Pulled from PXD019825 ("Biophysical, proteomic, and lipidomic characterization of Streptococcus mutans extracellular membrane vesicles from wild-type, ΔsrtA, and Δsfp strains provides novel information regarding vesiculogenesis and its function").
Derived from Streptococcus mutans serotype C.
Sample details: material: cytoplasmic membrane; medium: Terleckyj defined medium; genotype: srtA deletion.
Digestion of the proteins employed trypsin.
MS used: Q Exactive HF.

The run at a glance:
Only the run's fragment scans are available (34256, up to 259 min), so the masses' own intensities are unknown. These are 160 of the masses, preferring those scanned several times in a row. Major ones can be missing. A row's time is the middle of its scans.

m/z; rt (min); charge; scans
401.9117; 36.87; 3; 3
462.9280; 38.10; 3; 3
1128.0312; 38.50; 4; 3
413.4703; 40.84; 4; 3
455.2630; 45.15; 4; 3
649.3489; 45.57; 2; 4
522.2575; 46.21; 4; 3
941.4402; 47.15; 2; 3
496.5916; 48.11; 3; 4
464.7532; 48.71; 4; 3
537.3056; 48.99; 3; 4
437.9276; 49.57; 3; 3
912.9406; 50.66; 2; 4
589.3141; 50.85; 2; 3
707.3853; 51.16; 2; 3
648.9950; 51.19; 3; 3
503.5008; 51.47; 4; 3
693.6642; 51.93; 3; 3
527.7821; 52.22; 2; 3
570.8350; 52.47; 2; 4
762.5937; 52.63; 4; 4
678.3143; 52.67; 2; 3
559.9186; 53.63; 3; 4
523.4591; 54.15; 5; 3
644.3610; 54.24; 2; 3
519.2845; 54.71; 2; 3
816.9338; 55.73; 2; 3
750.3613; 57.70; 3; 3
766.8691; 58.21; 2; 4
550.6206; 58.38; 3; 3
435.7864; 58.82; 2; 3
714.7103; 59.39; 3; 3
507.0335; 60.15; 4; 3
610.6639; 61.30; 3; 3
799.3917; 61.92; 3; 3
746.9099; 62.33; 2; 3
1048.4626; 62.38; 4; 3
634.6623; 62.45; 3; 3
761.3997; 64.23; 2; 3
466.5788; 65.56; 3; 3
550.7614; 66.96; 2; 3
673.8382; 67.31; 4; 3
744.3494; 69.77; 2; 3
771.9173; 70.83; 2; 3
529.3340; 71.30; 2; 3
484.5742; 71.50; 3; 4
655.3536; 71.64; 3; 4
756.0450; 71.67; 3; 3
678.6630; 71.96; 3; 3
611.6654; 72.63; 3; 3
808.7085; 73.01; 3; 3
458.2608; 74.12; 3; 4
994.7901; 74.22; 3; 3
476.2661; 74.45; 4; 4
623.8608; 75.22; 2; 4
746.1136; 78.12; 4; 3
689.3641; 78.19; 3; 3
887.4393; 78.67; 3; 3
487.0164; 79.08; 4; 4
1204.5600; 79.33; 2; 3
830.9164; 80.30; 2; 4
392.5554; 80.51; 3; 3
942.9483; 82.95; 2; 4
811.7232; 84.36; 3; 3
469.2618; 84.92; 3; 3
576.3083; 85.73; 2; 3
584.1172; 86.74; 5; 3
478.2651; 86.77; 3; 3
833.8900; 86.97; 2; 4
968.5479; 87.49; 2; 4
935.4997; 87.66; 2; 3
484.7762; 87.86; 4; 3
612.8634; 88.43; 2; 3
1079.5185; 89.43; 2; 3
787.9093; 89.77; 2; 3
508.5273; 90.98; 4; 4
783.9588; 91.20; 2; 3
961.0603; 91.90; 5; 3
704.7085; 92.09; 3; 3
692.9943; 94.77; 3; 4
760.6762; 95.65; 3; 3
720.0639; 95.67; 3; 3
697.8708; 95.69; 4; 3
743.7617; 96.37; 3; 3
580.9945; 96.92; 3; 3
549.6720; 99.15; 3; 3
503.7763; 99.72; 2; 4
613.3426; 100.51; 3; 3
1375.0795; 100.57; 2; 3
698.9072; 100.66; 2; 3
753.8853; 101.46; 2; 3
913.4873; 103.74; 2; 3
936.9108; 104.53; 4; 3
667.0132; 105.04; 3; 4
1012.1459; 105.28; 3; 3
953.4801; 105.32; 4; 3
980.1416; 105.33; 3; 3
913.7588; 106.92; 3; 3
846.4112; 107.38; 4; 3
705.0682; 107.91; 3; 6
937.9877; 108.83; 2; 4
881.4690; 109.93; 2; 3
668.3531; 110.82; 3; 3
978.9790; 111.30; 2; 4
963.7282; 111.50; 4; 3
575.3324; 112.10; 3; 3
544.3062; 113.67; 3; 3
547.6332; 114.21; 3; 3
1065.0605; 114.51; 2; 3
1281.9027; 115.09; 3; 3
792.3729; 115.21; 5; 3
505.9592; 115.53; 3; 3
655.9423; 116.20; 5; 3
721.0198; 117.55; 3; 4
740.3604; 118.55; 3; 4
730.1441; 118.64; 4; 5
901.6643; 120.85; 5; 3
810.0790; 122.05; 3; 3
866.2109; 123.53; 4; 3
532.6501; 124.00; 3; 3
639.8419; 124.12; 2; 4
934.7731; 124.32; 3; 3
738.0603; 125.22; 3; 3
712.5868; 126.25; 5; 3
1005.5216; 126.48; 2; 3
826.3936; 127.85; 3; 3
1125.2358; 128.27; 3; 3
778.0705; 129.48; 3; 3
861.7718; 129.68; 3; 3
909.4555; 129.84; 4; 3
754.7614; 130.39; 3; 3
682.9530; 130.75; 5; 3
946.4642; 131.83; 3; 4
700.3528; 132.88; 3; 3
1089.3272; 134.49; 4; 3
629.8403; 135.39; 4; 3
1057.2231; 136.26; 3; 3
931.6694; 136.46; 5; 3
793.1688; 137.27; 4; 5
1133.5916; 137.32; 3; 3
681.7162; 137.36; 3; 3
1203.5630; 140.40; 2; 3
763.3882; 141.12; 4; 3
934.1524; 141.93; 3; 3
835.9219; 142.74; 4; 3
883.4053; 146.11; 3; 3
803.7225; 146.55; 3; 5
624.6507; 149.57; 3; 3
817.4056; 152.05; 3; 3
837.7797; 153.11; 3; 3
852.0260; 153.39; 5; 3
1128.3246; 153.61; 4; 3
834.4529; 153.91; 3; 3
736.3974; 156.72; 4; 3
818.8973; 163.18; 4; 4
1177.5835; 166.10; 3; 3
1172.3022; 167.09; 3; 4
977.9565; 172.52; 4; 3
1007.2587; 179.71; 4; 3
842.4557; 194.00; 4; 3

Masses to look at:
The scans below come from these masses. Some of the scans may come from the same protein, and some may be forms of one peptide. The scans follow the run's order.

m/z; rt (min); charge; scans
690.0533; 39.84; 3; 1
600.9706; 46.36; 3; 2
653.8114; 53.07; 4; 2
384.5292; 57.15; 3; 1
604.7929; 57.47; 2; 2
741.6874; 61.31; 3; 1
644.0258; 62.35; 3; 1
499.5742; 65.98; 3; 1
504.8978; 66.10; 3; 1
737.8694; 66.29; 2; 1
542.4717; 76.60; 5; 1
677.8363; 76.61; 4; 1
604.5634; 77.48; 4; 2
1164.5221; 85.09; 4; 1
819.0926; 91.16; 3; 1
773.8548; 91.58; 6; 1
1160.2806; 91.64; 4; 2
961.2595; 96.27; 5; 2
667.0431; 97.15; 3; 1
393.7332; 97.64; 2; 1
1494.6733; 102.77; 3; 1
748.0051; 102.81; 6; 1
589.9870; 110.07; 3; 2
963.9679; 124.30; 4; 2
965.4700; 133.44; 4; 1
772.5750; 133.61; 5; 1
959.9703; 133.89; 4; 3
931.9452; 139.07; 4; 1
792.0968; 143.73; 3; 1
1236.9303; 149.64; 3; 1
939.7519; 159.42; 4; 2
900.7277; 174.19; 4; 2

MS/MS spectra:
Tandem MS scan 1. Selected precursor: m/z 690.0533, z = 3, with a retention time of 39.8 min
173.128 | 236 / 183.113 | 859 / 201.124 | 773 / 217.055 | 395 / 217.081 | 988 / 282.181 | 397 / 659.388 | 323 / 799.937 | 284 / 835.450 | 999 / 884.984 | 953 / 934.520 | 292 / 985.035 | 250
Rank 1: VTVVATGVRPDKADQVSGIR
Posterior probability: 90%
Other candidates: nothing close
Source protein: Cell division protein FtsZ (ftsZ, Q8DVD9)
Fragment matches: 173.128 = a2; 183.113 = b2-H2O; 201.124 = b2; 282.181 = b3-H2O; 659.388 = y6; 799.937 = y15^2; 835.450 = y16^2; 884.984 = y17^2; 934.520 = y18^2; 985.035 = y19^2

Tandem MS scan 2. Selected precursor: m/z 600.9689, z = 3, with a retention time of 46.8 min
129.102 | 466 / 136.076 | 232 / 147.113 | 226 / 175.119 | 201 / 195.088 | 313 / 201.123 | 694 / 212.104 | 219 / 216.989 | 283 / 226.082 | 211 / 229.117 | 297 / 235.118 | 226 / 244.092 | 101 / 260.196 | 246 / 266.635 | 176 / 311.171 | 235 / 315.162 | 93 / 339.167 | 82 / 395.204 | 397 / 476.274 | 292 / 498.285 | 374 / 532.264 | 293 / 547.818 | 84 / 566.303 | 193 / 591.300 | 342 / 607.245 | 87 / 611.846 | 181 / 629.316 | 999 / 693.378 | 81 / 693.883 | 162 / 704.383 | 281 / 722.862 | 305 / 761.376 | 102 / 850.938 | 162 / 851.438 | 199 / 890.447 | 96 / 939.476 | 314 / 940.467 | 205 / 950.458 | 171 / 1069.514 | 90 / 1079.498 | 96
Rank 1: ENIARPTEGEIDSQ[+0.9840]LK
Posterior probability: 95%
Other candidates: nothing close
Source protein: Cell division protein FtsZ (ftsZ, Q8DVD9)
Fragment matches: 129.102 = y1-H2O; 147.113 = y1; 226.082 = b2-H2O; 244.092 = b2; 260.196 = y2; 339.167 = b3-H2O; 476.274 = y4; 566.303 = b5-H2O; 591.300 = y5; 704.383 = y6; 722.862 = y13^2; 890.447 = y8

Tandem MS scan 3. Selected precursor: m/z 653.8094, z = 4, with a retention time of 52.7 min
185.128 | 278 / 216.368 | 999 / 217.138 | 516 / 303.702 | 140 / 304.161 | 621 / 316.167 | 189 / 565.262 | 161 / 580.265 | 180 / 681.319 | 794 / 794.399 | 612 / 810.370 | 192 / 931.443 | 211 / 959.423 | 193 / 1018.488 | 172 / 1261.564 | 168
Rank 1: IAMIEHDSYYKDQSHLTFEER
Posterior probability: 99%
Other candidates: nothing close
Source protein: Uridine kinase (udk, Q8DTG1)
Fragment matches: 185.128 = b2; 304.161 = y2; 316.167 = b3; 565.262 = y9-NH3^2; 580.265 = y4; 681.319 = y5; 794.399 = y6; 810.370 = b7; 931.443 = y7; 959.423 = y15^2; 1018.488 = y8; 1261.564 = y10

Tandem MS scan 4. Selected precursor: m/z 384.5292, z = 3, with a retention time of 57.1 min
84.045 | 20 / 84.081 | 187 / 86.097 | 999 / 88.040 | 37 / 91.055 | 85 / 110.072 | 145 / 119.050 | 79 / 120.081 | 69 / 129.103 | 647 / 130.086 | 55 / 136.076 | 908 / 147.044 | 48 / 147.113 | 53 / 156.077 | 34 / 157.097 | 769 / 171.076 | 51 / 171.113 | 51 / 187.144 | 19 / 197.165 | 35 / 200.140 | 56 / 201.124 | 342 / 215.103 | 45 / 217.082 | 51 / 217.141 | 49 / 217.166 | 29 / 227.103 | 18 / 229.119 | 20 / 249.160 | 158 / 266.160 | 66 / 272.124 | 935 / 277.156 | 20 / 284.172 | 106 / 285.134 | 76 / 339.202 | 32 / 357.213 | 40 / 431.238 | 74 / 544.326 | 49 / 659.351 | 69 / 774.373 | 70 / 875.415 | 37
Rank 1: YLTDDLFHK
Posterior probability: 99%
Other candidates: nothing close
Source protein: GNAT family N-acetyltransferase (IGS65_000140, A0AAX1K2C2)
Fragment matches: 84.081 = imm(K-NH3); 86.097 = imm(L/I); 88.040 = imm(D); 110.072 = imm(H); 120.081 = imm(F); 129.103 = y1-H2O; 130.086 = y1-NH3; 136.076 = imm(Y); 147.113 = y1; 201.124 = int(DL-CO); 217.082 = int(TD); 229.119 = int(DL); 249.160 = a2; 266.160 = y2-H2O; 277.156 = b2; 284.172 = y2; 285.134 = int(FH); 431.238 = y3; 544.326 = y4; 659.351 = y5; 774.373 = y6; 875.415 = y7

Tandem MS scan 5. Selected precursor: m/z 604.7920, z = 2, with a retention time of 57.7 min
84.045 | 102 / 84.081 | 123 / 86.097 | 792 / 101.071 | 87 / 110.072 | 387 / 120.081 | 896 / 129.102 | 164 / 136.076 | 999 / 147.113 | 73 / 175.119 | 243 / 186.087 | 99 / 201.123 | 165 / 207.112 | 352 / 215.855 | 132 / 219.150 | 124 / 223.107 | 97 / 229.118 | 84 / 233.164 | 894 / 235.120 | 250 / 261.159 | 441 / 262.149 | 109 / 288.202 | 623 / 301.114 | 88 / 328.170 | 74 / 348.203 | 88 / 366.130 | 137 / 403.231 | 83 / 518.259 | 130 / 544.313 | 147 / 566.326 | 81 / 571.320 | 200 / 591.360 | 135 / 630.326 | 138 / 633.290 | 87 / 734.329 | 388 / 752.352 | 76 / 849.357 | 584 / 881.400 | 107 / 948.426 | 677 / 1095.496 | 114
Rank 1: LFVDTDDDIR
Posterior probability: 99%
Other candidates: nothing close
Source protein: Uridine kinase (udk, Q8DTG1)
Fragment matches: 86.097 = imm(L/I); 120.081 = imm(F); 175.119 = y1; 201.123 = int(DI-CO); 229.118 = int(DI); 233.164 = a2; 261.159 = b2; 288.202 = y2; 403.231 = y3; 518.259 = y4; 633.290 = y5; 734.329 = y6; 849.357 = y7; 948.426 = y8; 1095.496 = y9

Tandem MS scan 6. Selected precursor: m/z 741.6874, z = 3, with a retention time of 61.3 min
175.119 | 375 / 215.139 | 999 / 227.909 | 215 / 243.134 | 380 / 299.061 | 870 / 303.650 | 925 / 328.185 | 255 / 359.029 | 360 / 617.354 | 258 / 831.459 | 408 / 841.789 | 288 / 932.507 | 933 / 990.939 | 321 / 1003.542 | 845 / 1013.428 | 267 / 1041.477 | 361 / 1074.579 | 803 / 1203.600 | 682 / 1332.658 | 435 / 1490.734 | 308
Rank 1: IENDNFSAEEAATSQALKER
Posterior probability: 90%
Other candidates: nothing close
Source protein: GNAT family N-acetyltransferase (IGS65_000140, A0AAX1K2C2)
Fragment matches: 175.119 = y1; 215.139 = a2; 243.134 = b2; 831.459 = y7; 932.507 = y8; 1003.542 = y9; 1074.579 = y10; 1332.658 = y12; 1490.734 = y14

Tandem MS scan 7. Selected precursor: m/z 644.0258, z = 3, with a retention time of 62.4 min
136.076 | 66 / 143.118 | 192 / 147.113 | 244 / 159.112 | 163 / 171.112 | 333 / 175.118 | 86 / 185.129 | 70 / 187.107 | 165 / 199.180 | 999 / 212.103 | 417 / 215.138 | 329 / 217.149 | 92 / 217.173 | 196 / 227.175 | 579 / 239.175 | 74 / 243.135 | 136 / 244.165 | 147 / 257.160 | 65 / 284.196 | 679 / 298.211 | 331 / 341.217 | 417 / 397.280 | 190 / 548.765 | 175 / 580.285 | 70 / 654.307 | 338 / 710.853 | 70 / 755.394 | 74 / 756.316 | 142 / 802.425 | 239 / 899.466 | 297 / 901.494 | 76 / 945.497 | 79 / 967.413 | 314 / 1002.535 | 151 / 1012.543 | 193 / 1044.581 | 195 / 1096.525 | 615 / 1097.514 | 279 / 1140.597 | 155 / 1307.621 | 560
Rank 1: IIAVLIPNPEDKDGNPPK
Posterior probability: 99%
Other candidates: nothing close
Source protein: Peptide deformylase (def, Q8DWC2)
Fragment matches: 147.113 = y1; 171.112 = y3^2; 185.129 = int(IA); 199.180 = a2; 212.103 = int(PN); 227.175 = b2; 244.165 = y2; 284.196 = int(IAV); 298.211 = b3; 341.217 = y3; 397.280 = b4; 548.765 = y10^2; 654.307 = y12^2; 710.853 = y13^2; 755.394 = y7; 1096.525 = y10; 1307.621 = y12

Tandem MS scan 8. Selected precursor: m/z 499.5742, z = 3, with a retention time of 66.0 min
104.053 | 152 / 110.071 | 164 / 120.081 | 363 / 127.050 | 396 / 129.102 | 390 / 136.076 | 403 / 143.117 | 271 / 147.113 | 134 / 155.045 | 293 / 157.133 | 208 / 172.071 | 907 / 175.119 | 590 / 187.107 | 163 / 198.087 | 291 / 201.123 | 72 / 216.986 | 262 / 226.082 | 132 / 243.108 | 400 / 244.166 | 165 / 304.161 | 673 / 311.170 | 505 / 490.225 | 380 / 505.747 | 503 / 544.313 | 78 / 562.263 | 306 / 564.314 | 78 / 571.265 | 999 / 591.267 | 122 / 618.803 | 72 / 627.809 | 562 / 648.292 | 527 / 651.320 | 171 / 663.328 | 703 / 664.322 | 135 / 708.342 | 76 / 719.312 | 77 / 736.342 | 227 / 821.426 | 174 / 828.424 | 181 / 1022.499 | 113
Rank 1: none found

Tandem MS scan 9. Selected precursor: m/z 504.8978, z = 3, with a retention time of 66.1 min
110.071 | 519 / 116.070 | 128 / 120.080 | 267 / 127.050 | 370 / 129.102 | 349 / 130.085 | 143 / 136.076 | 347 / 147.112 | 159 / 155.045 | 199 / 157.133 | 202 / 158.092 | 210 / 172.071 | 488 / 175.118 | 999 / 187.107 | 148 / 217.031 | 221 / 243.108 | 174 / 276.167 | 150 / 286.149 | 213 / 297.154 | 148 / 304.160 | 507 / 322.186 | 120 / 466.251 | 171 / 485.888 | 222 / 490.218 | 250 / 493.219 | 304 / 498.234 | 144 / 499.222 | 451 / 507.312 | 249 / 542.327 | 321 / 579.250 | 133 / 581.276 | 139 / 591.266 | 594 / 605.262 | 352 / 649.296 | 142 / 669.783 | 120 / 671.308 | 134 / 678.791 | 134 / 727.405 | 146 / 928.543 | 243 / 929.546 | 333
Rank 1: unknown

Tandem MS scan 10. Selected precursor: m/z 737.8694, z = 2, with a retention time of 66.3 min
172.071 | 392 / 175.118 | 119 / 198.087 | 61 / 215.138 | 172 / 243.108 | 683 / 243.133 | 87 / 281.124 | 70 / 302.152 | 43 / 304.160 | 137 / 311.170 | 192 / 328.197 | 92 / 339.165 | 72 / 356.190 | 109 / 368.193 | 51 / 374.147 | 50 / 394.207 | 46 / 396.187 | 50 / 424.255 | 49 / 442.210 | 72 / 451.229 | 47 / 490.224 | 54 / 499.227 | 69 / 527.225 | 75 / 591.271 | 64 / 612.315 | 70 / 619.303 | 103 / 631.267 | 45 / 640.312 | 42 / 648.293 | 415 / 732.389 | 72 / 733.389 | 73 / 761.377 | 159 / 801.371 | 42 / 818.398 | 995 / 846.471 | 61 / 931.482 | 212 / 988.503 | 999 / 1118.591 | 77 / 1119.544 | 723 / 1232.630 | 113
Rank 1: GNALMGIGIGTGEER
Posterior probability: 99%
Other candidates: nothing close
Source protein: Cell division protein FtsZ (ftsZ, Q8DVD9)
Fragment matches: 172.071 = b2; 175.118 = y1; 243.108 = b3; 302.152 = int(LMG); 304.160 = y2; 328.197 = a4; 339.165 = b4-NH3; 356.190 = b4; 490.224 = y4; 527.225 = b6-NH3; 591.271 = y5; 631.267 = y6-NH3; 640.312 = b7-NH3; 648.293 = y6; 761.377 = y7; 801.371 = y8-NH3; 818.398 = y8; 931.482 = y9; 988.503 = y10; 1119.544 = y11; 1232.630 = y12

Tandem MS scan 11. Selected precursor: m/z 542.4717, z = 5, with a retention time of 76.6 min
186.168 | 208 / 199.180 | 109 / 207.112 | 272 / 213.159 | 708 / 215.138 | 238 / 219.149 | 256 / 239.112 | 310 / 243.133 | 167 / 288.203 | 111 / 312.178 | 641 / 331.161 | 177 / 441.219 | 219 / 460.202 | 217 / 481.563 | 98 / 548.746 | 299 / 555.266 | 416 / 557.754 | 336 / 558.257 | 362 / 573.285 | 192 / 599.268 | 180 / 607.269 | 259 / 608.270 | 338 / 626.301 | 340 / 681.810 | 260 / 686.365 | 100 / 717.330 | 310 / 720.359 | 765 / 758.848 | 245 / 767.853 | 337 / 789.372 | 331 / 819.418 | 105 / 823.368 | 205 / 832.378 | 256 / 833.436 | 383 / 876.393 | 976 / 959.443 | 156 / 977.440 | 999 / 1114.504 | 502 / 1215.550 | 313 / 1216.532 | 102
Rank 1: IVFSDKELLETAFTHTSYANEHR
Posterior probability: 99%
Other candidates: nothing close
Source protein: Ribonuclease 3 (rnc, Q8DT66)
Fragment matches: 213.159 = b2; 215.138 = int(EL-CO); 239.112 = int(TH); 243.133 = int(EL); 312.178 = y2; 331.161 = int(SDK); 441.219 = y3; 460.202 = int(SDKE); 548.746 = y9-H2O^2; 555.266 = y4; 557.754 = y9^2; 558.257 = y9^2+i; 599.268 = y10-H2O^2; 608.270 = y10^2; 626.301 = y5; 681.810 = y11^2; 717.330 = y12^2; 758.848 = y13-H2O^2; 767.853 = y13^2; 789.372 = y6; 819.418 = b7; 823.368 = y14-H2O^2; 832.378 = y14^2; 876.393 = y7; 959.443 = y8-H2O; 977.440 = y8; 1114.504 = y9; 1215.550 = y10

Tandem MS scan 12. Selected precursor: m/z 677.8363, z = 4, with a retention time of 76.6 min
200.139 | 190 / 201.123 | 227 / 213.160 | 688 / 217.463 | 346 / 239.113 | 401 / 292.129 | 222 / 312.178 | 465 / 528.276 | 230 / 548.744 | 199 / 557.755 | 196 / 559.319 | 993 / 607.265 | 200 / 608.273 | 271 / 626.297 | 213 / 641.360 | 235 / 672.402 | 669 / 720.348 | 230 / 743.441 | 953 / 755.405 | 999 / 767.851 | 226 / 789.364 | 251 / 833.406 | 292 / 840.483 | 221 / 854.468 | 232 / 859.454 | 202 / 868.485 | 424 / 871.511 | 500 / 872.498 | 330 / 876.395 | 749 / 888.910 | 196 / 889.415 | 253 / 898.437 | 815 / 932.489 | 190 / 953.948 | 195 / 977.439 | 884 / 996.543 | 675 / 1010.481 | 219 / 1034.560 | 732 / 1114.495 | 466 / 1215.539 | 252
Same neutral mass as scan 11, in a different charge state and at about the same time. The peaks in common include scan 11's y6, y7, y8, y9, y9^2, y10, y10^2 and y13^2.
Rank 1: IVFSDKELLETAFTHTSYANEHR
Posterior probability: 90%
Other candidates: nothing close
Source protein: Ribonuclease 3 (rnc, Q8DT66)
Fragment matches: 213.160 = b2; 312.178 = y2; 548.744 = y9-H2O^2; 557.755 = y9^2; 608.273 = y10^2; 626.297 = y5; 767.851 = y13^2; 789.364 = y6; 876.395 = y7; 888.910 = y15^2; 889.415 = y15^2+i; 977.439 = y8; 1114.495 = y9; 1215.539 = y10
Apparently also in the isolation window: LREEINLQYQALGEVVR (3+), giving 528.276 = b4; 559.319 = y5; 641.360 = b5; 672.402 = y6; 743.441 = y7; 755.405 = b6; 868.485 = b7; 996.543 = b8; 1034.560 = y9

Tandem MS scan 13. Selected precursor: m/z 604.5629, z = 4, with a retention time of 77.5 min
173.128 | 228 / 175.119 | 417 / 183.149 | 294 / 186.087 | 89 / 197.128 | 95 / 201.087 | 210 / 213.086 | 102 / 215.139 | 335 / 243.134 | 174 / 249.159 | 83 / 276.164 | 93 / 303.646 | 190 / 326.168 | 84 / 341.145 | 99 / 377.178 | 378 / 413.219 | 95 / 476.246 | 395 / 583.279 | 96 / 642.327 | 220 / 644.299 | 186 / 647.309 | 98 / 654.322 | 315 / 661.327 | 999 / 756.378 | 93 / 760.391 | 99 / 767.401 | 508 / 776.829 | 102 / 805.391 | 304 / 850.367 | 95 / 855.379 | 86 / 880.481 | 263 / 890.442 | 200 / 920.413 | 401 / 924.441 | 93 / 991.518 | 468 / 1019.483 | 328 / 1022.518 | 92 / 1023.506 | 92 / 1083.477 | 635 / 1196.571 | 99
Rank 1: ELIADRPVDIPIYDYTQHTR
Posterior probability: 99%
Other candidates: nothing close
Source protein: Uridine kinase (udk, Q8DTG1)
Fragment matches: 175.119 = y1; 215.139 = a2; 243.134 = b2; 276.164 = y2; 326.168 = int(DIP); 413.219 = y3; 642.327 = y5; 647.309 = y10^2; 805.391 = y6; 920.413 = y7; 991.518 = b9-H2O; 1083.477 = y8; 1196.571 = y9
Apparently also in the isolation window: AGETVWFGSDVGQVSDR (3+), giving 377.178 = y3; 476.246 = y4; 644.299 = b6; 760.391 = y7

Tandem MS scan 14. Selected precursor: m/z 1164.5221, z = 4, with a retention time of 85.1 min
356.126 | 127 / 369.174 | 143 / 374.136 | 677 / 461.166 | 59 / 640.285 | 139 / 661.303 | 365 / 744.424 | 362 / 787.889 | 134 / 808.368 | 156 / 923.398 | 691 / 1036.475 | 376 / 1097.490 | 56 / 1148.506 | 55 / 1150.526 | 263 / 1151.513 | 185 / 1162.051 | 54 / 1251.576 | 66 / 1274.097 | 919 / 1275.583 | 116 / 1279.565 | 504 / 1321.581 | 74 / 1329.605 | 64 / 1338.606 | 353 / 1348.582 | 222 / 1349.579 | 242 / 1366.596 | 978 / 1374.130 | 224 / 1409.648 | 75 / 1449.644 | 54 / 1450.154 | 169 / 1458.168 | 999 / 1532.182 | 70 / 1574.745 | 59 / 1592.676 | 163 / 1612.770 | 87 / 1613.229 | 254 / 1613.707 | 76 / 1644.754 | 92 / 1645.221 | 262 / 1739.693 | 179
Rank 1: RQNFDFDLNESPEM[+15.9949]PAAEPQQTQSSSEPQQSAFGDWNLRR picked at isotope +1
Posterior probability: 85%
Other candidates: RQNFDFDLNESPEMPSAEPQQTQSSSEPQQSAFGDWNLRR picked at isotope +1 [5%]
Source protein: Cell division protein FtsZ (ftsZ, Q8DVD9)
Fragment matches, taking the likeliest candidate: 356.126 = int(PEM[+15.9949]-H2O); 369.174 = int(PAAE); 374.136 = int(PEM[+15.9949]); 461.166 = int(SPEM[+15.9949]); 640.285 = b10^2; 661.303 = b5; 744.424 = y5; 787.889 = y13^2; 808.368 = b6; 923.398 = b7; 1036.475 = b8; 1097.490 = y19^2; 1150.526 = b9; 1251.576 = a10; 1274.097 = y22^2; 1279.565 = b10; 1329.605 = y23-H2O^2; 1338.606 = y23^2; 1348.582 = b11-H2O; 1349.579 = b11-NH3; 1366.596 = b11; 1374.130 = y24^2; 1409.648 = y25^2; 1449.644 = y26-NH3^2; 1450.154 = y26-NH3^2+i; 1458.168 = y26^2; 1574.745 = y13; 1592.676 = b13; 1644.754 = y29^2; 1739.693 = b14

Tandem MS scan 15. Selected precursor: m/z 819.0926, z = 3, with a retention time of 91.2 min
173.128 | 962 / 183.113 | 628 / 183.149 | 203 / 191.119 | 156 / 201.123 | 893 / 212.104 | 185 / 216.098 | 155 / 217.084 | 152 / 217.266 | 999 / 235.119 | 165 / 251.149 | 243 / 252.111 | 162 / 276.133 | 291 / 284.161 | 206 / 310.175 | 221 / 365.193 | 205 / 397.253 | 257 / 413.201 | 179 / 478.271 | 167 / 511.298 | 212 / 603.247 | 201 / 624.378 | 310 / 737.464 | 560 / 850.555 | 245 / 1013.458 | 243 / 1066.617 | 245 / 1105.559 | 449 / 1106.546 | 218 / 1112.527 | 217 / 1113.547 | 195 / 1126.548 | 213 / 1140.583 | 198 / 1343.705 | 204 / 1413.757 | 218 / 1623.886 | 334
Rank 1: VTTNYDHPLAFETDLLINHLK picked at isotope +1
Posterior probability: 98%
Other candidates: nothing close
Source protein: Uridine kinase (udk, Q8DTG1)
Fragment matches: 173.128 = a2; 183.113 = b2-H2O; 201.123 = b2; 216.098 = int(TN); 235.119 = int(HP); 251.149 = int(HL); 284.161 = b3-H2O; 365.193 = int(INH); 397.253 = y3; 478.271 = int(LINH); 511.298 = y4; 624.378 = y5; 737.464 = y6; 850.555 = y7; 1066.617 = y9; 1112.527 = b10; 1413.757 = y12; 1623.886 = y14

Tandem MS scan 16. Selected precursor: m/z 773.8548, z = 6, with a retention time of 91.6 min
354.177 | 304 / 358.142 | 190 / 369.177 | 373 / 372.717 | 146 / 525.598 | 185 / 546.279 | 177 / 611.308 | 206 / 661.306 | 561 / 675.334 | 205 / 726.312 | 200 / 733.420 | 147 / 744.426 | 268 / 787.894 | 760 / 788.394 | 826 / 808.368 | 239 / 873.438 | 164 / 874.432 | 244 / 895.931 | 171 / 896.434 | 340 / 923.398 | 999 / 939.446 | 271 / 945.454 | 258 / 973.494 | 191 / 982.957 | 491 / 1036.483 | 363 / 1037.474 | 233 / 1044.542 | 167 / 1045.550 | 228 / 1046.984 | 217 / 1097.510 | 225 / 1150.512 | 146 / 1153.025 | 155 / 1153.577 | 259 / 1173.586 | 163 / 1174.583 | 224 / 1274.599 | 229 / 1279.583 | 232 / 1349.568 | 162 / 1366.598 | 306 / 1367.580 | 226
Rank 1: RQNFDFDLNESPEMPAAEPQQTQSSSEPQQSAFGDWNLRR
Posterior probability: 90%
Other candidates: nothing close
Source protein: Cell division protein FtsZ (ftsZ, Q8DVD9)
Fragment matches: 354.177 = int(PQQ); 358.142 = int(PEM); 369.177 = int(PAAE); 372.717 = y5^2; 525.598 = y13^3; 546.279 = b4; 611.308 = y10^2; 661.306 = b5; 675.334 = y11^2; 744.426 = y5; 787.894 = y13^2; 788.394 = y13^2+i; 808.368 = b6; 895.931 = y15^2; 896.434 = y15^2+i; 923.398 = b7; 939.446 = y16^2; 982.957 = y17^2; 1036.483 = b8; 1045.550 = y8-H2O; 1046.984 = y18^2; 1097.510 = y19^2; 1150.512 = b9; 1153.025 = y20-NH3^2; 1279.583 = b10; 1349.568 = b11-NH3; 1366.598 = b11

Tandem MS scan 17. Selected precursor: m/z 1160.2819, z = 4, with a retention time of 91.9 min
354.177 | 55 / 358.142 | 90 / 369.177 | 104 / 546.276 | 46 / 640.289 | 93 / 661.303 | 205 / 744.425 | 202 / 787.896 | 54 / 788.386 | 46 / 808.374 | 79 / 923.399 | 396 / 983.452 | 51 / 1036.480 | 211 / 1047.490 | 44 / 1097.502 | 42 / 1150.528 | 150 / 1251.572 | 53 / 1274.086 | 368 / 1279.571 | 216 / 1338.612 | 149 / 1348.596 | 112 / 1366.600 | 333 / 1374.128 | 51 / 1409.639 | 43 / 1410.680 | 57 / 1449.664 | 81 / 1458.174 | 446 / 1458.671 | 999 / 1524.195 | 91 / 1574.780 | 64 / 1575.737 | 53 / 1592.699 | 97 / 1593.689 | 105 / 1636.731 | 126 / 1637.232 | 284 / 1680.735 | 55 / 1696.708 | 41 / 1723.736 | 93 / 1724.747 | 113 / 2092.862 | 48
The same neutral mass as scan 16, at another charge and at about the same time. Shared peaks include that scan's b7, b8, b9, b10, b11, y5, y13^2 and y19^2.
Rank 1: RQNFDFDLNESPEMPAAEPQQTQSSSEPQQSAFGDWNLRR
Posterior probability: 90%
Other candidates: nothing close
Source protein: Cell division protein FtsZ (ftsZ, Q8DVD9)
Fragment matches: 354.177 = int(PQQ); 358.142 = int(PEM); 369.177 = int(PAAE); 546.276 = b4; 640.289 = b10^2; 661.303 = b5; 744.425 = y5; 787.896 = y13^2; 808.374 = b6; 923.399 = b7; 1036.480 = b8; 1097.502 = y19^2; 1150.528 = b9; 1251.572 = a10; 1274.086 = y22^2; 1279.571 = b10; 1338.612 = y23^2; 1348.596 = b11-H2O; 1366.600 = b11; 1374.128 = y24^2; 1409.639 = y25^2; 1449.664 = y26-NH3^2; 1458.174 = y26^2; 1458.671 = y26^2+i; 1574.780 = y13; 1592.699 = b13; 1593.689 = b13+i; 1636.731 = y29^2; 1637.232 = y29^2+i; 1723.736 = b14; 1724.747 = b14+i

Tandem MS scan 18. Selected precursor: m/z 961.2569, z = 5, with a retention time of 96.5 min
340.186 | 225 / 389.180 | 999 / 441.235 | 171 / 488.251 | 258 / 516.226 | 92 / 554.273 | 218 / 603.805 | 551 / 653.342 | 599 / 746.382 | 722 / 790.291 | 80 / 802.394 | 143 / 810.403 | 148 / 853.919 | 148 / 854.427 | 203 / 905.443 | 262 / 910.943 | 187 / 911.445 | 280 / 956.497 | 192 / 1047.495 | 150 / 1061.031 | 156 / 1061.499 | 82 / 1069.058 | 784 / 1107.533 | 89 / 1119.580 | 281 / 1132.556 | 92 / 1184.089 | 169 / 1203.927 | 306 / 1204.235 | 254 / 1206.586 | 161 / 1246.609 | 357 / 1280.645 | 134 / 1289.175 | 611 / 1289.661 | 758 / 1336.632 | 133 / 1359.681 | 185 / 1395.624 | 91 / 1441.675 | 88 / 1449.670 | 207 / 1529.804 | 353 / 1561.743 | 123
Rank 1: no confident match

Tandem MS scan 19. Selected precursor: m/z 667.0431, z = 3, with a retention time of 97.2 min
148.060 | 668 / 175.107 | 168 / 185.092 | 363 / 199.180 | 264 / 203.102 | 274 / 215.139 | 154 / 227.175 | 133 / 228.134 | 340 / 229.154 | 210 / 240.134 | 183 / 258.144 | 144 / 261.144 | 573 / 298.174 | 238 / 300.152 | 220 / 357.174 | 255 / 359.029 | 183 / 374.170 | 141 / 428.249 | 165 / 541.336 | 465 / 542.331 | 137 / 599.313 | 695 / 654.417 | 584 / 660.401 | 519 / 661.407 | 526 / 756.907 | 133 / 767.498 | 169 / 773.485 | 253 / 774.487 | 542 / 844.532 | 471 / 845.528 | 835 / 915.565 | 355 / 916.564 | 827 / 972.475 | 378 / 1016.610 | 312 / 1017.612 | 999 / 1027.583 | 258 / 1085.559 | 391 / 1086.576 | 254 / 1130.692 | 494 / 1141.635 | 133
Rank 1: INEKNPFEIKEGLLLIE
Posterior probability: 99%
Other candidates: nothing close
Source protein: Peptide deformylase (def, Q8DWC2)
Fragment matches: 148.060 = y1; 228.134 = b2; 261.144 = y2; 300.152 = int(EGL); 357.174 = b3; 374.170 = int(PFE); 428.249 = int(IKEG); 599.313 = b5; 756.907 = b13^2; 972.475 = b8; 1085.559 = b9
Apparently also in the isolation window: TTLTAAITTVLAR (2+), giving 203.102 = b2; 660.401 = y6; 773.485 = y7; 915.565 = y9; 1016.610 = y10

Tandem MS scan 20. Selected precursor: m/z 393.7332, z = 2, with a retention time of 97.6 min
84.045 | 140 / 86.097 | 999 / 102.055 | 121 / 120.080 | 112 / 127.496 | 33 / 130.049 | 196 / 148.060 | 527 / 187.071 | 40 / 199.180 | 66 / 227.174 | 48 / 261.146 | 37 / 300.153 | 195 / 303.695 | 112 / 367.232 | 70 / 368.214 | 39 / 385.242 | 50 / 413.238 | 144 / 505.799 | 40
Rank 1: EGLLLIE
Posterior probability: 95%
Other candidates: nothing close
Source protein: Peptide deformylase (def, Q8DWC2)
Fragment matches: 84.045 = imm(E-H2O); 86.097 = imm(L/I); 102.055 = a1; 130.049 = y1-H2O; 148.060 = y1; 187.071 = b2; 199.180 = int(LL-CO); 227.174 = int(LL); 261.146 = y2; 300.153 = b3; 385.242 = a4; 413.238 = b4

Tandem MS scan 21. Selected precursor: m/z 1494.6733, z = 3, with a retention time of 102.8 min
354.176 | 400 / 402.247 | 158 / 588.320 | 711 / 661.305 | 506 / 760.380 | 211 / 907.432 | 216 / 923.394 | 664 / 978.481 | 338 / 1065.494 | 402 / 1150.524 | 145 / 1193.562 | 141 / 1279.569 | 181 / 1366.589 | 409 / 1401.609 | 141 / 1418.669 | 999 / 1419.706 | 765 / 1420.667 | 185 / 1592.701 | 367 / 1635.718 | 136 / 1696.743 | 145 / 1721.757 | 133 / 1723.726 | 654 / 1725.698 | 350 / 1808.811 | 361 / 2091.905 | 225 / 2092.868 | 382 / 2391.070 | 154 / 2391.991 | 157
Compared with scan 16, this peptide measures about 156.09 Da lighter. The peaks in common include that scan's b5, b7, b9, b10 and b11.
Rank 1: RQNFDFDLNESPEMPAAEPQQTQSSSEPQQSAFGDWNLR
Posterior probability: 90%
Other candidates: nothing close
Source protein: Cell division protein FtsZ (ftsZ, Q8DVD9)
Fragment matches: 354.176 = int(PQQ); 402.247 = y3; 588.320 = y4; 661.305 = b5; 760.380 = y6; 907.432 = y7; 923.394 = b7; 978.481 = y8; 1065.494 = y9; 1150.524 = b9; 1193.562 = y10; 1279.569 = b10; 1366.589 = b11; 1418.669 = y12; 1592.701 = b13; 1721.757 = y15; 1723.726 = b14; 1808.811 = y16; 2091.905 = b18; 2391.070 = y21

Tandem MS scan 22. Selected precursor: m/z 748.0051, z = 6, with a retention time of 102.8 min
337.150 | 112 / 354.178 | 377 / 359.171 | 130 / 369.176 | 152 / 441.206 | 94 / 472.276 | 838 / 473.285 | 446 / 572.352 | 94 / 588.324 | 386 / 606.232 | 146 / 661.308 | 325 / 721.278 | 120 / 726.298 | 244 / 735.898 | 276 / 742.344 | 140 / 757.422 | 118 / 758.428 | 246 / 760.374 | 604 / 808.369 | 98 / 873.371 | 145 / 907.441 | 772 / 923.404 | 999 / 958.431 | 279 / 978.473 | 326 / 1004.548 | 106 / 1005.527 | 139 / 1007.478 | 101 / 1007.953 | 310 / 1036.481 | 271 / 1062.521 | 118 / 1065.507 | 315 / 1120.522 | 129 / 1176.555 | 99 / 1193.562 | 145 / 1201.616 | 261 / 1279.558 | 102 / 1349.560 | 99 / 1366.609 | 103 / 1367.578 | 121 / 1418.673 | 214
Rank 1: RQNFDFDLNESPEMPAAEPQQTQSSSEPQQSAFGDWNLR picked at isotope +1
Posterior probability: 75%
Other candidates: RQNFDFDLN[+0.9840]ESPEMPAAEPQQTQSSSEPQQSAFGDWNLR [5%]; none of these [20%]
Source protein: Cell division protein FtsZ (ftsZ, Q8DVD9), if the peptide is right
Fragment matches, taking the likeliest candidate: 354.178 = int(PQQ); 369.176 = int(PAAE); 441.206 = int(PQQS); 588.324 = y4; 661.308 = b5; 760.374 = y6; 808.369 = b6; 907.441 = y7; 923.404 = b7; 978.473 = y8; 1036.481 = b8; 1065.507 = y9; 1176.555 = y10-NH3; 1193.562 = y10; 1279.558 = b10; 1349.560 = b11-NH3; 1366.609 = b11; 1418.673 = y12

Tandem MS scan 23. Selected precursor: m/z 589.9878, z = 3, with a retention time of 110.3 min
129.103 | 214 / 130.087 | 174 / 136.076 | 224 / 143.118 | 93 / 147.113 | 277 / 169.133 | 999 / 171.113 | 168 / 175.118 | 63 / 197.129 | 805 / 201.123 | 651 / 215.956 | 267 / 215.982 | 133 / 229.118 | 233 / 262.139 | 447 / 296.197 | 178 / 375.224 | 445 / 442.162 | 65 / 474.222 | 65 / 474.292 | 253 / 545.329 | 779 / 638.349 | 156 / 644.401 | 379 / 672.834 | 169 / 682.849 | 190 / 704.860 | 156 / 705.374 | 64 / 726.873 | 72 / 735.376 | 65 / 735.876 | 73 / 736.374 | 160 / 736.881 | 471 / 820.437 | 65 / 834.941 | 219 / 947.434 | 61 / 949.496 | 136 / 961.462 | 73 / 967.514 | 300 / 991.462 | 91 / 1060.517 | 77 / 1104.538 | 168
Rank 1: none found

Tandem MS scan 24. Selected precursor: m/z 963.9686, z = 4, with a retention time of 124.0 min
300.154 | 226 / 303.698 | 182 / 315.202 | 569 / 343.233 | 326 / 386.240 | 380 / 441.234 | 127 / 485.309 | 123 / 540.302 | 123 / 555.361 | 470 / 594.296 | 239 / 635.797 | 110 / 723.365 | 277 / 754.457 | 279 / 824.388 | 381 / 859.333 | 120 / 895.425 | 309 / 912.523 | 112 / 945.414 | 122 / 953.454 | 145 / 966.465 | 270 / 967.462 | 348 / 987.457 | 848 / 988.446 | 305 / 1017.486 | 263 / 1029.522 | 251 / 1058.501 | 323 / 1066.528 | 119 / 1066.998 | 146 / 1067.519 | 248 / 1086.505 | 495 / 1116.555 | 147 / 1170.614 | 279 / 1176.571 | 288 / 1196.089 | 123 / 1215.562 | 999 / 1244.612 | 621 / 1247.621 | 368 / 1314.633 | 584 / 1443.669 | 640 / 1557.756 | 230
Rank 1: KAAEESEEALTEALTGADMVFITAGM[+15.9949]GGGSGTGAAPVIAR
Posterior probability: 45%
Other candidates: KAAEESEEALTEALTGADM[+15.9949]VFITAGMGGGSGTGAAPVIAR [15%]; none of these [40%]
Source protein: Cell division protein FtsZ (ftsZ, Q8DVD9), if the peptide is right
Fragment matches, taking the likeliest candidate: 555.361 = y5; 635.797 = b12-H2O^2; 723.365 = y17^2; 754.457 = y8; 912.523 = y10; 945.414 = b9; 1058.501 = b10; 1067.519 = y23-H2O^2; 1170.614 = y14; 1247.621 = y27^2

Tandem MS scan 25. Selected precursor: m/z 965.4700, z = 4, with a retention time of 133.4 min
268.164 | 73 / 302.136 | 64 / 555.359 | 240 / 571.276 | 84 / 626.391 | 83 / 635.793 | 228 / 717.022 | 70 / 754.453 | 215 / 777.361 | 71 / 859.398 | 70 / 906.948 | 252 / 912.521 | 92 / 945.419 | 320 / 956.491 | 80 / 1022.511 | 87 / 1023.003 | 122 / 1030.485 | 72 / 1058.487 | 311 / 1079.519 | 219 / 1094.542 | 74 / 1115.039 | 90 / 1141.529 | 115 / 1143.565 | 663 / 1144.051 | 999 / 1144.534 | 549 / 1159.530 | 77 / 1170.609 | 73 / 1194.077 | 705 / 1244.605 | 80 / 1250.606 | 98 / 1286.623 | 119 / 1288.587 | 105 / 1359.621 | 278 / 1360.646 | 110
Rank 1: not identified

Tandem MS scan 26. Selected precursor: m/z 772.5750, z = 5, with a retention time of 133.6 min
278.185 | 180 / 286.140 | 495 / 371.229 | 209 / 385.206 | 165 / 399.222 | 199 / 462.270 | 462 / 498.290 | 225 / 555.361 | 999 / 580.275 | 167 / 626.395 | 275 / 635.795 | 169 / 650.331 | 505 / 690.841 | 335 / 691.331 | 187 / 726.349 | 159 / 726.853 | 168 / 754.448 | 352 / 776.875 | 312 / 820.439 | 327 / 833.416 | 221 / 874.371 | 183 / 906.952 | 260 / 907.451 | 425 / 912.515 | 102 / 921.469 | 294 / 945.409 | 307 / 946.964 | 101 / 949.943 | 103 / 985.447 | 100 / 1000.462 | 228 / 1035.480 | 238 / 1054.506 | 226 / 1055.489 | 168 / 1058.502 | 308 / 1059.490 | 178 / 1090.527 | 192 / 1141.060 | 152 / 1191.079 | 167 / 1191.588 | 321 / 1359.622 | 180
Rank 1: none found

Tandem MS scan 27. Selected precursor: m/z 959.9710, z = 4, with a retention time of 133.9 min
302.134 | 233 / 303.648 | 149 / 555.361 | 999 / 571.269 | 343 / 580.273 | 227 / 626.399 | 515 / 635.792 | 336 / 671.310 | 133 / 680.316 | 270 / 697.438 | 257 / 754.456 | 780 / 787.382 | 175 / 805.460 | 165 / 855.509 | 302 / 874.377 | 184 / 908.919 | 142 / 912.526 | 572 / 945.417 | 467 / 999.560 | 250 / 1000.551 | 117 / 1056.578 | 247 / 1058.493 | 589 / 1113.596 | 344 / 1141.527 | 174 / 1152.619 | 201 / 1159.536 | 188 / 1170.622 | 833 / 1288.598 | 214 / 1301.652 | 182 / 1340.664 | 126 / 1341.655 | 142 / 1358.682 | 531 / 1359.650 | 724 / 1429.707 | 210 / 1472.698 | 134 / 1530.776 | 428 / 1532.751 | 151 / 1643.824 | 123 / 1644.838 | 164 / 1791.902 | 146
Rank 1: KAAEESEEALTEALTGADMVFITAGMGGGSGTGAAPVIAR
Posterior probability: 99%
Other candidates: nothing close
Source protein: Cell division protein FtsZ (ftsZ, Q8DVD9)
Fragment matches: 302.134 = int(TEA); 555.361 = y5; 571.269 = b11-H2O^2; 580.273 = b11^2; 626.399 = y6; 635.792 = b12-H2O^2; 671.310 = b13-H2O^2; 680.316 = b13^2; 697.438 = y7; 754.456 = y8; 787.382 = b15^2; 855.509 = y9; 874.377 = b8; 908.919 = b18^2; 912.526 = y10; 945.417 = b9; 999.560 = y11; 1056.578 = y12; 1058.493 = b10; 1113.596 = y13; 1141.527 = b11-H2O; 1152.619 = y14-H2O; 1159.536 = b11; 1170.622 = y14; 1288.598 = b12; 1301.652 = y15; 1340.664 = y16-H2O; 1341.655 = y16-NH3; 1358.682 = y16; 1359.650 = b13; 1429.707 = y17; 1472.698 = b14; 1530.776 = y18; 1643.824 = y19; 1644.838 = y19+i

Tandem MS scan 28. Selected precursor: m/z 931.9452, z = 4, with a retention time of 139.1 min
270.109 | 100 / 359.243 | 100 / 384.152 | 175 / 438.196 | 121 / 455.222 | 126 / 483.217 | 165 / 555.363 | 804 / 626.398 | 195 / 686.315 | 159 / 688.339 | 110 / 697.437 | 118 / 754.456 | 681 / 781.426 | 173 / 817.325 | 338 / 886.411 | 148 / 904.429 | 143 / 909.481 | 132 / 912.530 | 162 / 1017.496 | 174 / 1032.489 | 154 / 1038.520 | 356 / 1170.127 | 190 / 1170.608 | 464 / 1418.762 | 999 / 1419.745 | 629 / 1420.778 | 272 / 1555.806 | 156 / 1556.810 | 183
Rank 1: AAEESEEALTEALTGADMVFITAGM[+15.9949]GGGSGTGAAPVIAR
Posterior probability: 30%
Other candidates: AAEESEEALTEALTGADM[+15.9949]VFITAGMGGGSGTGAAPVIAR [25%]; none of these [45%]
Source protein: Cell division protein FtsZ (ftsZ, Q8DVD9), if the peptide is right
Fragment matches, taking the likeliest candidate: 359.243 = y3; 555.363 = y5; 626.398 = y6; 697.437 = y7; 754.456 = y8; 817.325 = b8; 912.530 = y10; 1170.608 = y14

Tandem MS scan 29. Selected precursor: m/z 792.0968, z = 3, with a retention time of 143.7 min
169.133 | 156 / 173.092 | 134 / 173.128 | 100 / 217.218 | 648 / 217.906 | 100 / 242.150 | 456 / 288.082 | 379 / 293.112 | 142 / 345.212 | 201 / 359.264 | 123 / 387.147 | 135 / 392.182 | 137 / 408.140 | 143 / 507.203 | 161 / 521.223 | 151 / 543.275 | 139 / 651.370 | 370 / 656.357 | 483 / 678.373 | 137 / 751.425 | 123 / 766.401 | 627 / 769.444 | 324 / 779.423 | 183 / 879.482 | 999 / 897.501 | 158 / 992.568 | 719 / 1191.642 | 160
Rank 1: TALQELLQVDGDVLIDYEVLK
Posterior probability: 99%
Other candidates: nothing close
Source protein: Ribonuclease 3 (rnc, Q8DT66)
Fragment matches: 173.092 = b2; 242.150 = int(LQ); 288.082 = int(DGD); 293.112 = int(YE); 359.264 = y3; 387.147 = int(VDGD); 392.182 = int(IDY); 408.140 = int(DYE); 521.223 = int(IDYE); 543.275 = b5; 651.370 = y5; 656.357 = b6; 751.425 = b7-H2O; 766.401 = y6; 769.444 = b7; 879.482 = y7; 897.501 = b8; 992.568 = y8

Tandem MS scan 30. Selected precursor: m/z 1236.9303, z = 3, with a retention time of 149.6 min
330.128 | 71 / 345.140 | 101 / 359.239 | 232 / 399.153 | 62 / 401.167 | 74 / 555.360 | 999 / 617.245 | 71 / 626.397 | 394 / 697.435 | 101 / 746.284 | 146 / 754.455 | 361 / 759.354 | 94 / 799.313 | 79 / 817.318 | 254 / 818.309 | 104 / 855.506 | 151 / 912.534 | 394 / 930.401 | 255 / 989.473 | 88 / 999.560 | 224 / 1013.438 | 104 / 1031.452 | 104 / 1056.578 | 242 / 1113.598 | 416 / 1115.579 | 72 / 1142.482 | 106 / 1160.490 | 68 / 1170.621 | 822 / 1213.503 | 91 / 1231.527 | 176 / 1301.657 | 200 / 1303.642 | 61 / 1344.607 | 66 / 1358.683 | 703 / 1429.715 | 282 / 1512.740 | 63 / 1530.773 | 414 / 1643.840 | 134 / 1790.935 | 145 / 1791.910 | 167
Relative to scan 27, the neutral mass is about 128.09 Da lighter. Shared peaks include scan 27's y12, y13, y14, y15, y16, y17, y18 and y19. Shifted by that mass: that scan's b8 to 746.284 (b7 here), b9 to 817.318 (b8 here), b10 to 930.401 (b9 here), b11 to 1031.452 (b10 here), b12 to 1160.490 (b11 here).
Rank 1: AAEESEEALTEALTGADMVFITAGMGGGSGTGAAPVIAR
Posterior probability: 99%
Other candidates: nothing close
Source protein: Cell division protein FtsZ (ftsZ, Q8DVD9)
Fragment matches: 330.128 = int(AEE); 345.140 = int(TGAD); 359.239 = y3; 401.167 = b4; 555.360 = y5; 617.245 = b6; 626.397 = y6; 697.435 = y7; 746.284 = b7; 754.455 = y8; 799.313 = b8-H2O; 817.318 = b8; 855.506 = y9; 912.534 = y10; 930.401 = b9; 999.560 = y11; 1013.438 = b10-H2O; 1031.452 = b10; 1056.578 = y12; 1113.598 = y13; 1142.482 = b11-H2O; 1160.490 = b11; 1170.621 = y14; 1213.503 = b12-H2O; 1231.527 = b12; 1301.657 = y15; 1344.607 = b13; 1358.683 = y16; 1429.715 = y17; 1512.740 = y18-H2O; 1530.773 = y18; 1643.840 = y19; 1790.935 = y20

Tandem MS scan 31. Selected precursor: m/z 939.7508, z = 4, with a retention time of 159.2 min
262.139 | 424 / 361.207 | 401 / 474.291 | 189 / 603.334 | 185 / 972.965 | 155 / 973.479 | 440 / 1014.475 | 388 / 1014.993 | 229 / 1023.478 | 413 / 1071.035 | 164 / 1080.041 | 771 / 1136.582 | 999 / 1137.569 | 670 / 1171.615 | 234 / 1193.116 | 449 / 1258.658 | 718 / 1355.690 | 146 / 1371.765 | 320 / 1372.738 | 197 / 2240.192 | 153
Rank 1: RGNYAIEGINELRDEVDTLLIISNNNLLEIVDK
Posterior probability: 90%
Other candidates: nothing close
Source protein: Cell division protein FtsZ (ftsZ, Q8DVD9)
Fragment matches: 262.139 = y2; 361.207 = y3; 474.291 = y4; 603.334 = y5; 972.965 = b17^2; 1014.475 = b18-H2O^2; 1014.993 = b18-NH3^2; 1023.478 = b18^2; 1071.035 = b19-H2O^2; 1080.041 = b19^2; 1136.582 = b20^2; 1171.615 = y10; 1193.116 = b21^2; 1258.658 = y11; 1371.765 = y12

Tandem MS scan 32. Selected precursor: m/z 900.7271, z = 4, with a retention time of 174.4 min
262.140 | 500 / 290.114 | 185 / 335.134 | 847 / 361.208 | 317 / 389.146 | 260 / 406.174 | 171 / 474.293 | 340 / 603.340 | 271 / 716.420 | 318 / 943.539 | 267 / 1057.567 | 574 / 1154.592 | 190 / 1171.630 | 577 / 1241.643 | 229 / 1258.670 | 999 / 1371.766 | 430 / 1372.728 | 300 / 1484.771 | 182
Against scan 31, the neutral mass is about 156.09 Da lighter. Recurring here: scan 31's y2, y3, y4, y5, y10, y11 and y12.
Rank 1: GNYAIEGINELRDEVDTLLIISNNNLLEIVDK
Posterior probability: 90%
Other candidates: nothing close
Source protein: Cell division protein FtsZ (ftsZ, Q8DVD9)
Fragment matches: 262.140 = y2; 335.134 = b3; 361.208 = y3; 389.146 = b4-NH3; 406.174 = b4; 474.293 = y4; 603.340 = y5; 716.420 = y6; 943.539 = y8; 1154.592 = y10-NH3; 1171.630 = y10; 1241.643 = y11-NH3; 1258.670 = y11; 1371.766 = y12

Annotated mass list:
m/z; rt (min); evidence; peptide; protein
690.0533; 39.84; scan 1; VTVVATGVRPDKADQVSGIR; ftsZ
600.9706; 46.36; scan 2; ENIARPTEGEIDSQ[+0.9840]LK; ftsZ
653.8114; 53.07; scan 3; IAMIEHDSYYKDQSHLTFEER; udk
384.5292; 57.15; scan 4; YLTDDLFHK; GNAT family N-acetyltransferase (A0AAX1K2C2)
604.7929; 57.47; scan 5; LFVDTDDDIR; udk
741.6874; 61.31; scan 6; IENDNFSAEEAATSQALKER; GNAT family N-acetyltransferase (A0AAX1K2C2)
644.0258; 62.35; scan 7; IIAVLIPNPEDKDGNPPK; def
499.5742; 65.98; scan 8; unassigned; -
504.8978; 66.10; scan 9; unassigned; -
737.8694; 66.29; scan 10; GNALMGIGIGTGEER; ftsZ
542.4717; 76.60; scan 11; IVFSDKELLETAFTHTSYANEHR; rnc
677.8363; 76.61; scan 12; IVFSDKELLETAFTHTSYANEHR; rnc
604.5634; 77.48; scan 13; ELIADRPVDIPIYDYTQHTR; udk
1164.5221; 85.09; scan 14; RQNFDFDLNESPEM[+15.9949]PAAEPQQTQSSSEPQQSAFGDWNLRR picked at isotope +1; ftsZ
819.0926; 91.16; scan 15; VTTNYDHPLAFETDLLINHLK picked at isotope +1; udk
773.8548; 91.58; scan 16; RQNFDFDLNESPEMPAAEPQQTQSSSEPQQSAFGDWNLRR; ftsZ
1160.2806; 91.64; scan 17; RQNFDFDLNESPEMPAAEPQQTQSSSEPQQSAFGDWNLRR; ftsZ
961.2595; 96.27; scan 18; unassigned; -
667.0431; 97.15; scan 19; INEKNPFEIKEGLLLIE; def
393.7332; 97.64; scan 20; EGLLLIE; def
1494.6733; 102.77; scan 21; RQNFDFDLNESPEMPAAEPQQTQSSSEPQQSAFGDWNLR; ftsZ
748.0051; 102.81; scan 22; RQNFDFDLNESPEMPAAEPQQTQSSSEPQQSAFGDWNLR picked at isotope +1 (uncertain); ftsZ, if the peptide is right
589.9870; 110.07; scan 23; unassigned; -
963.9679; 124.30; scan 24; KAAEESEEALTEALTGADMVFITAGM[+15.9949]GGGSGTGAAPVIAR (only a guess); ftsZ, if the peptide is right
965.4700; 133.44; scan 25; unassigned; -
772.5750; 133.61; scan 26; unassigned; -
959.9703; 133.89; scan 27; KAAEESEEALTEALTGADMVFITAGMGGGSGTGAAPVIAR; ftsZ
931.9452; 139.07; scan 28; AAEESEEALTEALTGADMVFITAGM[+15.9949]GGGSGTGAAPVIAR (only a guess); ftsZ, if the peptide is right
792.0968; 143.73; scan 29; TALQELLQVDGDVLIDYEVLK; rnc
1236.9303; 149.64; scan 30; AAEESEEALTEALTGADMVFITAGMGGGSGTGAAPVIAR; ftsZ
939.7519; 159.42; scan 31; RGNYAIEGINELRDEVDTLLIISNNNLLEIVDK; ftsZ
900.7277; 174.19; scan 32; GNYAIEGINELRDEVDTLLIISNNNLLEIVDK; ftsZ

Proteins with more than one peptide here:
- Scans 1, 2, 10, 14, 16, 17, 21, 27, 30, 31 and 32: 9 peptides of Cell division protein FtsZ (ftsZ, Q8DVD9). These scans cover residues 81-120, 144-176, 223-237, 309-328 and 356-411 of its 434 residues. Scans 22, 24 and 28 may belong here too.
- Scans 3, 5, 13 and 15: 4 peptides of Uridine kinase (udk, Q8DTG1). These scans cover residues 34-95 and 129-138 of its 209 residues.
- Scans 4 and 6: 2 peptides of GNAT family N-acetyltransferase (IGS65_000140, A0AAX1K2C2). These scans cover residues 17-36 and 66-74 of its 163 residues.
- Scans 7, 19 and 20: 3 peptides of Peptide deformylase (def, Q8DWC2). These scans cover residues 84-101 and 188-204 of its 204 residues.
- Scans 11, 12 and 29: 2 peptides of Ribonuclease 3 (rnc, Q8DT66). These scans cover residues 14-36 and 163-183 of its 231 residues.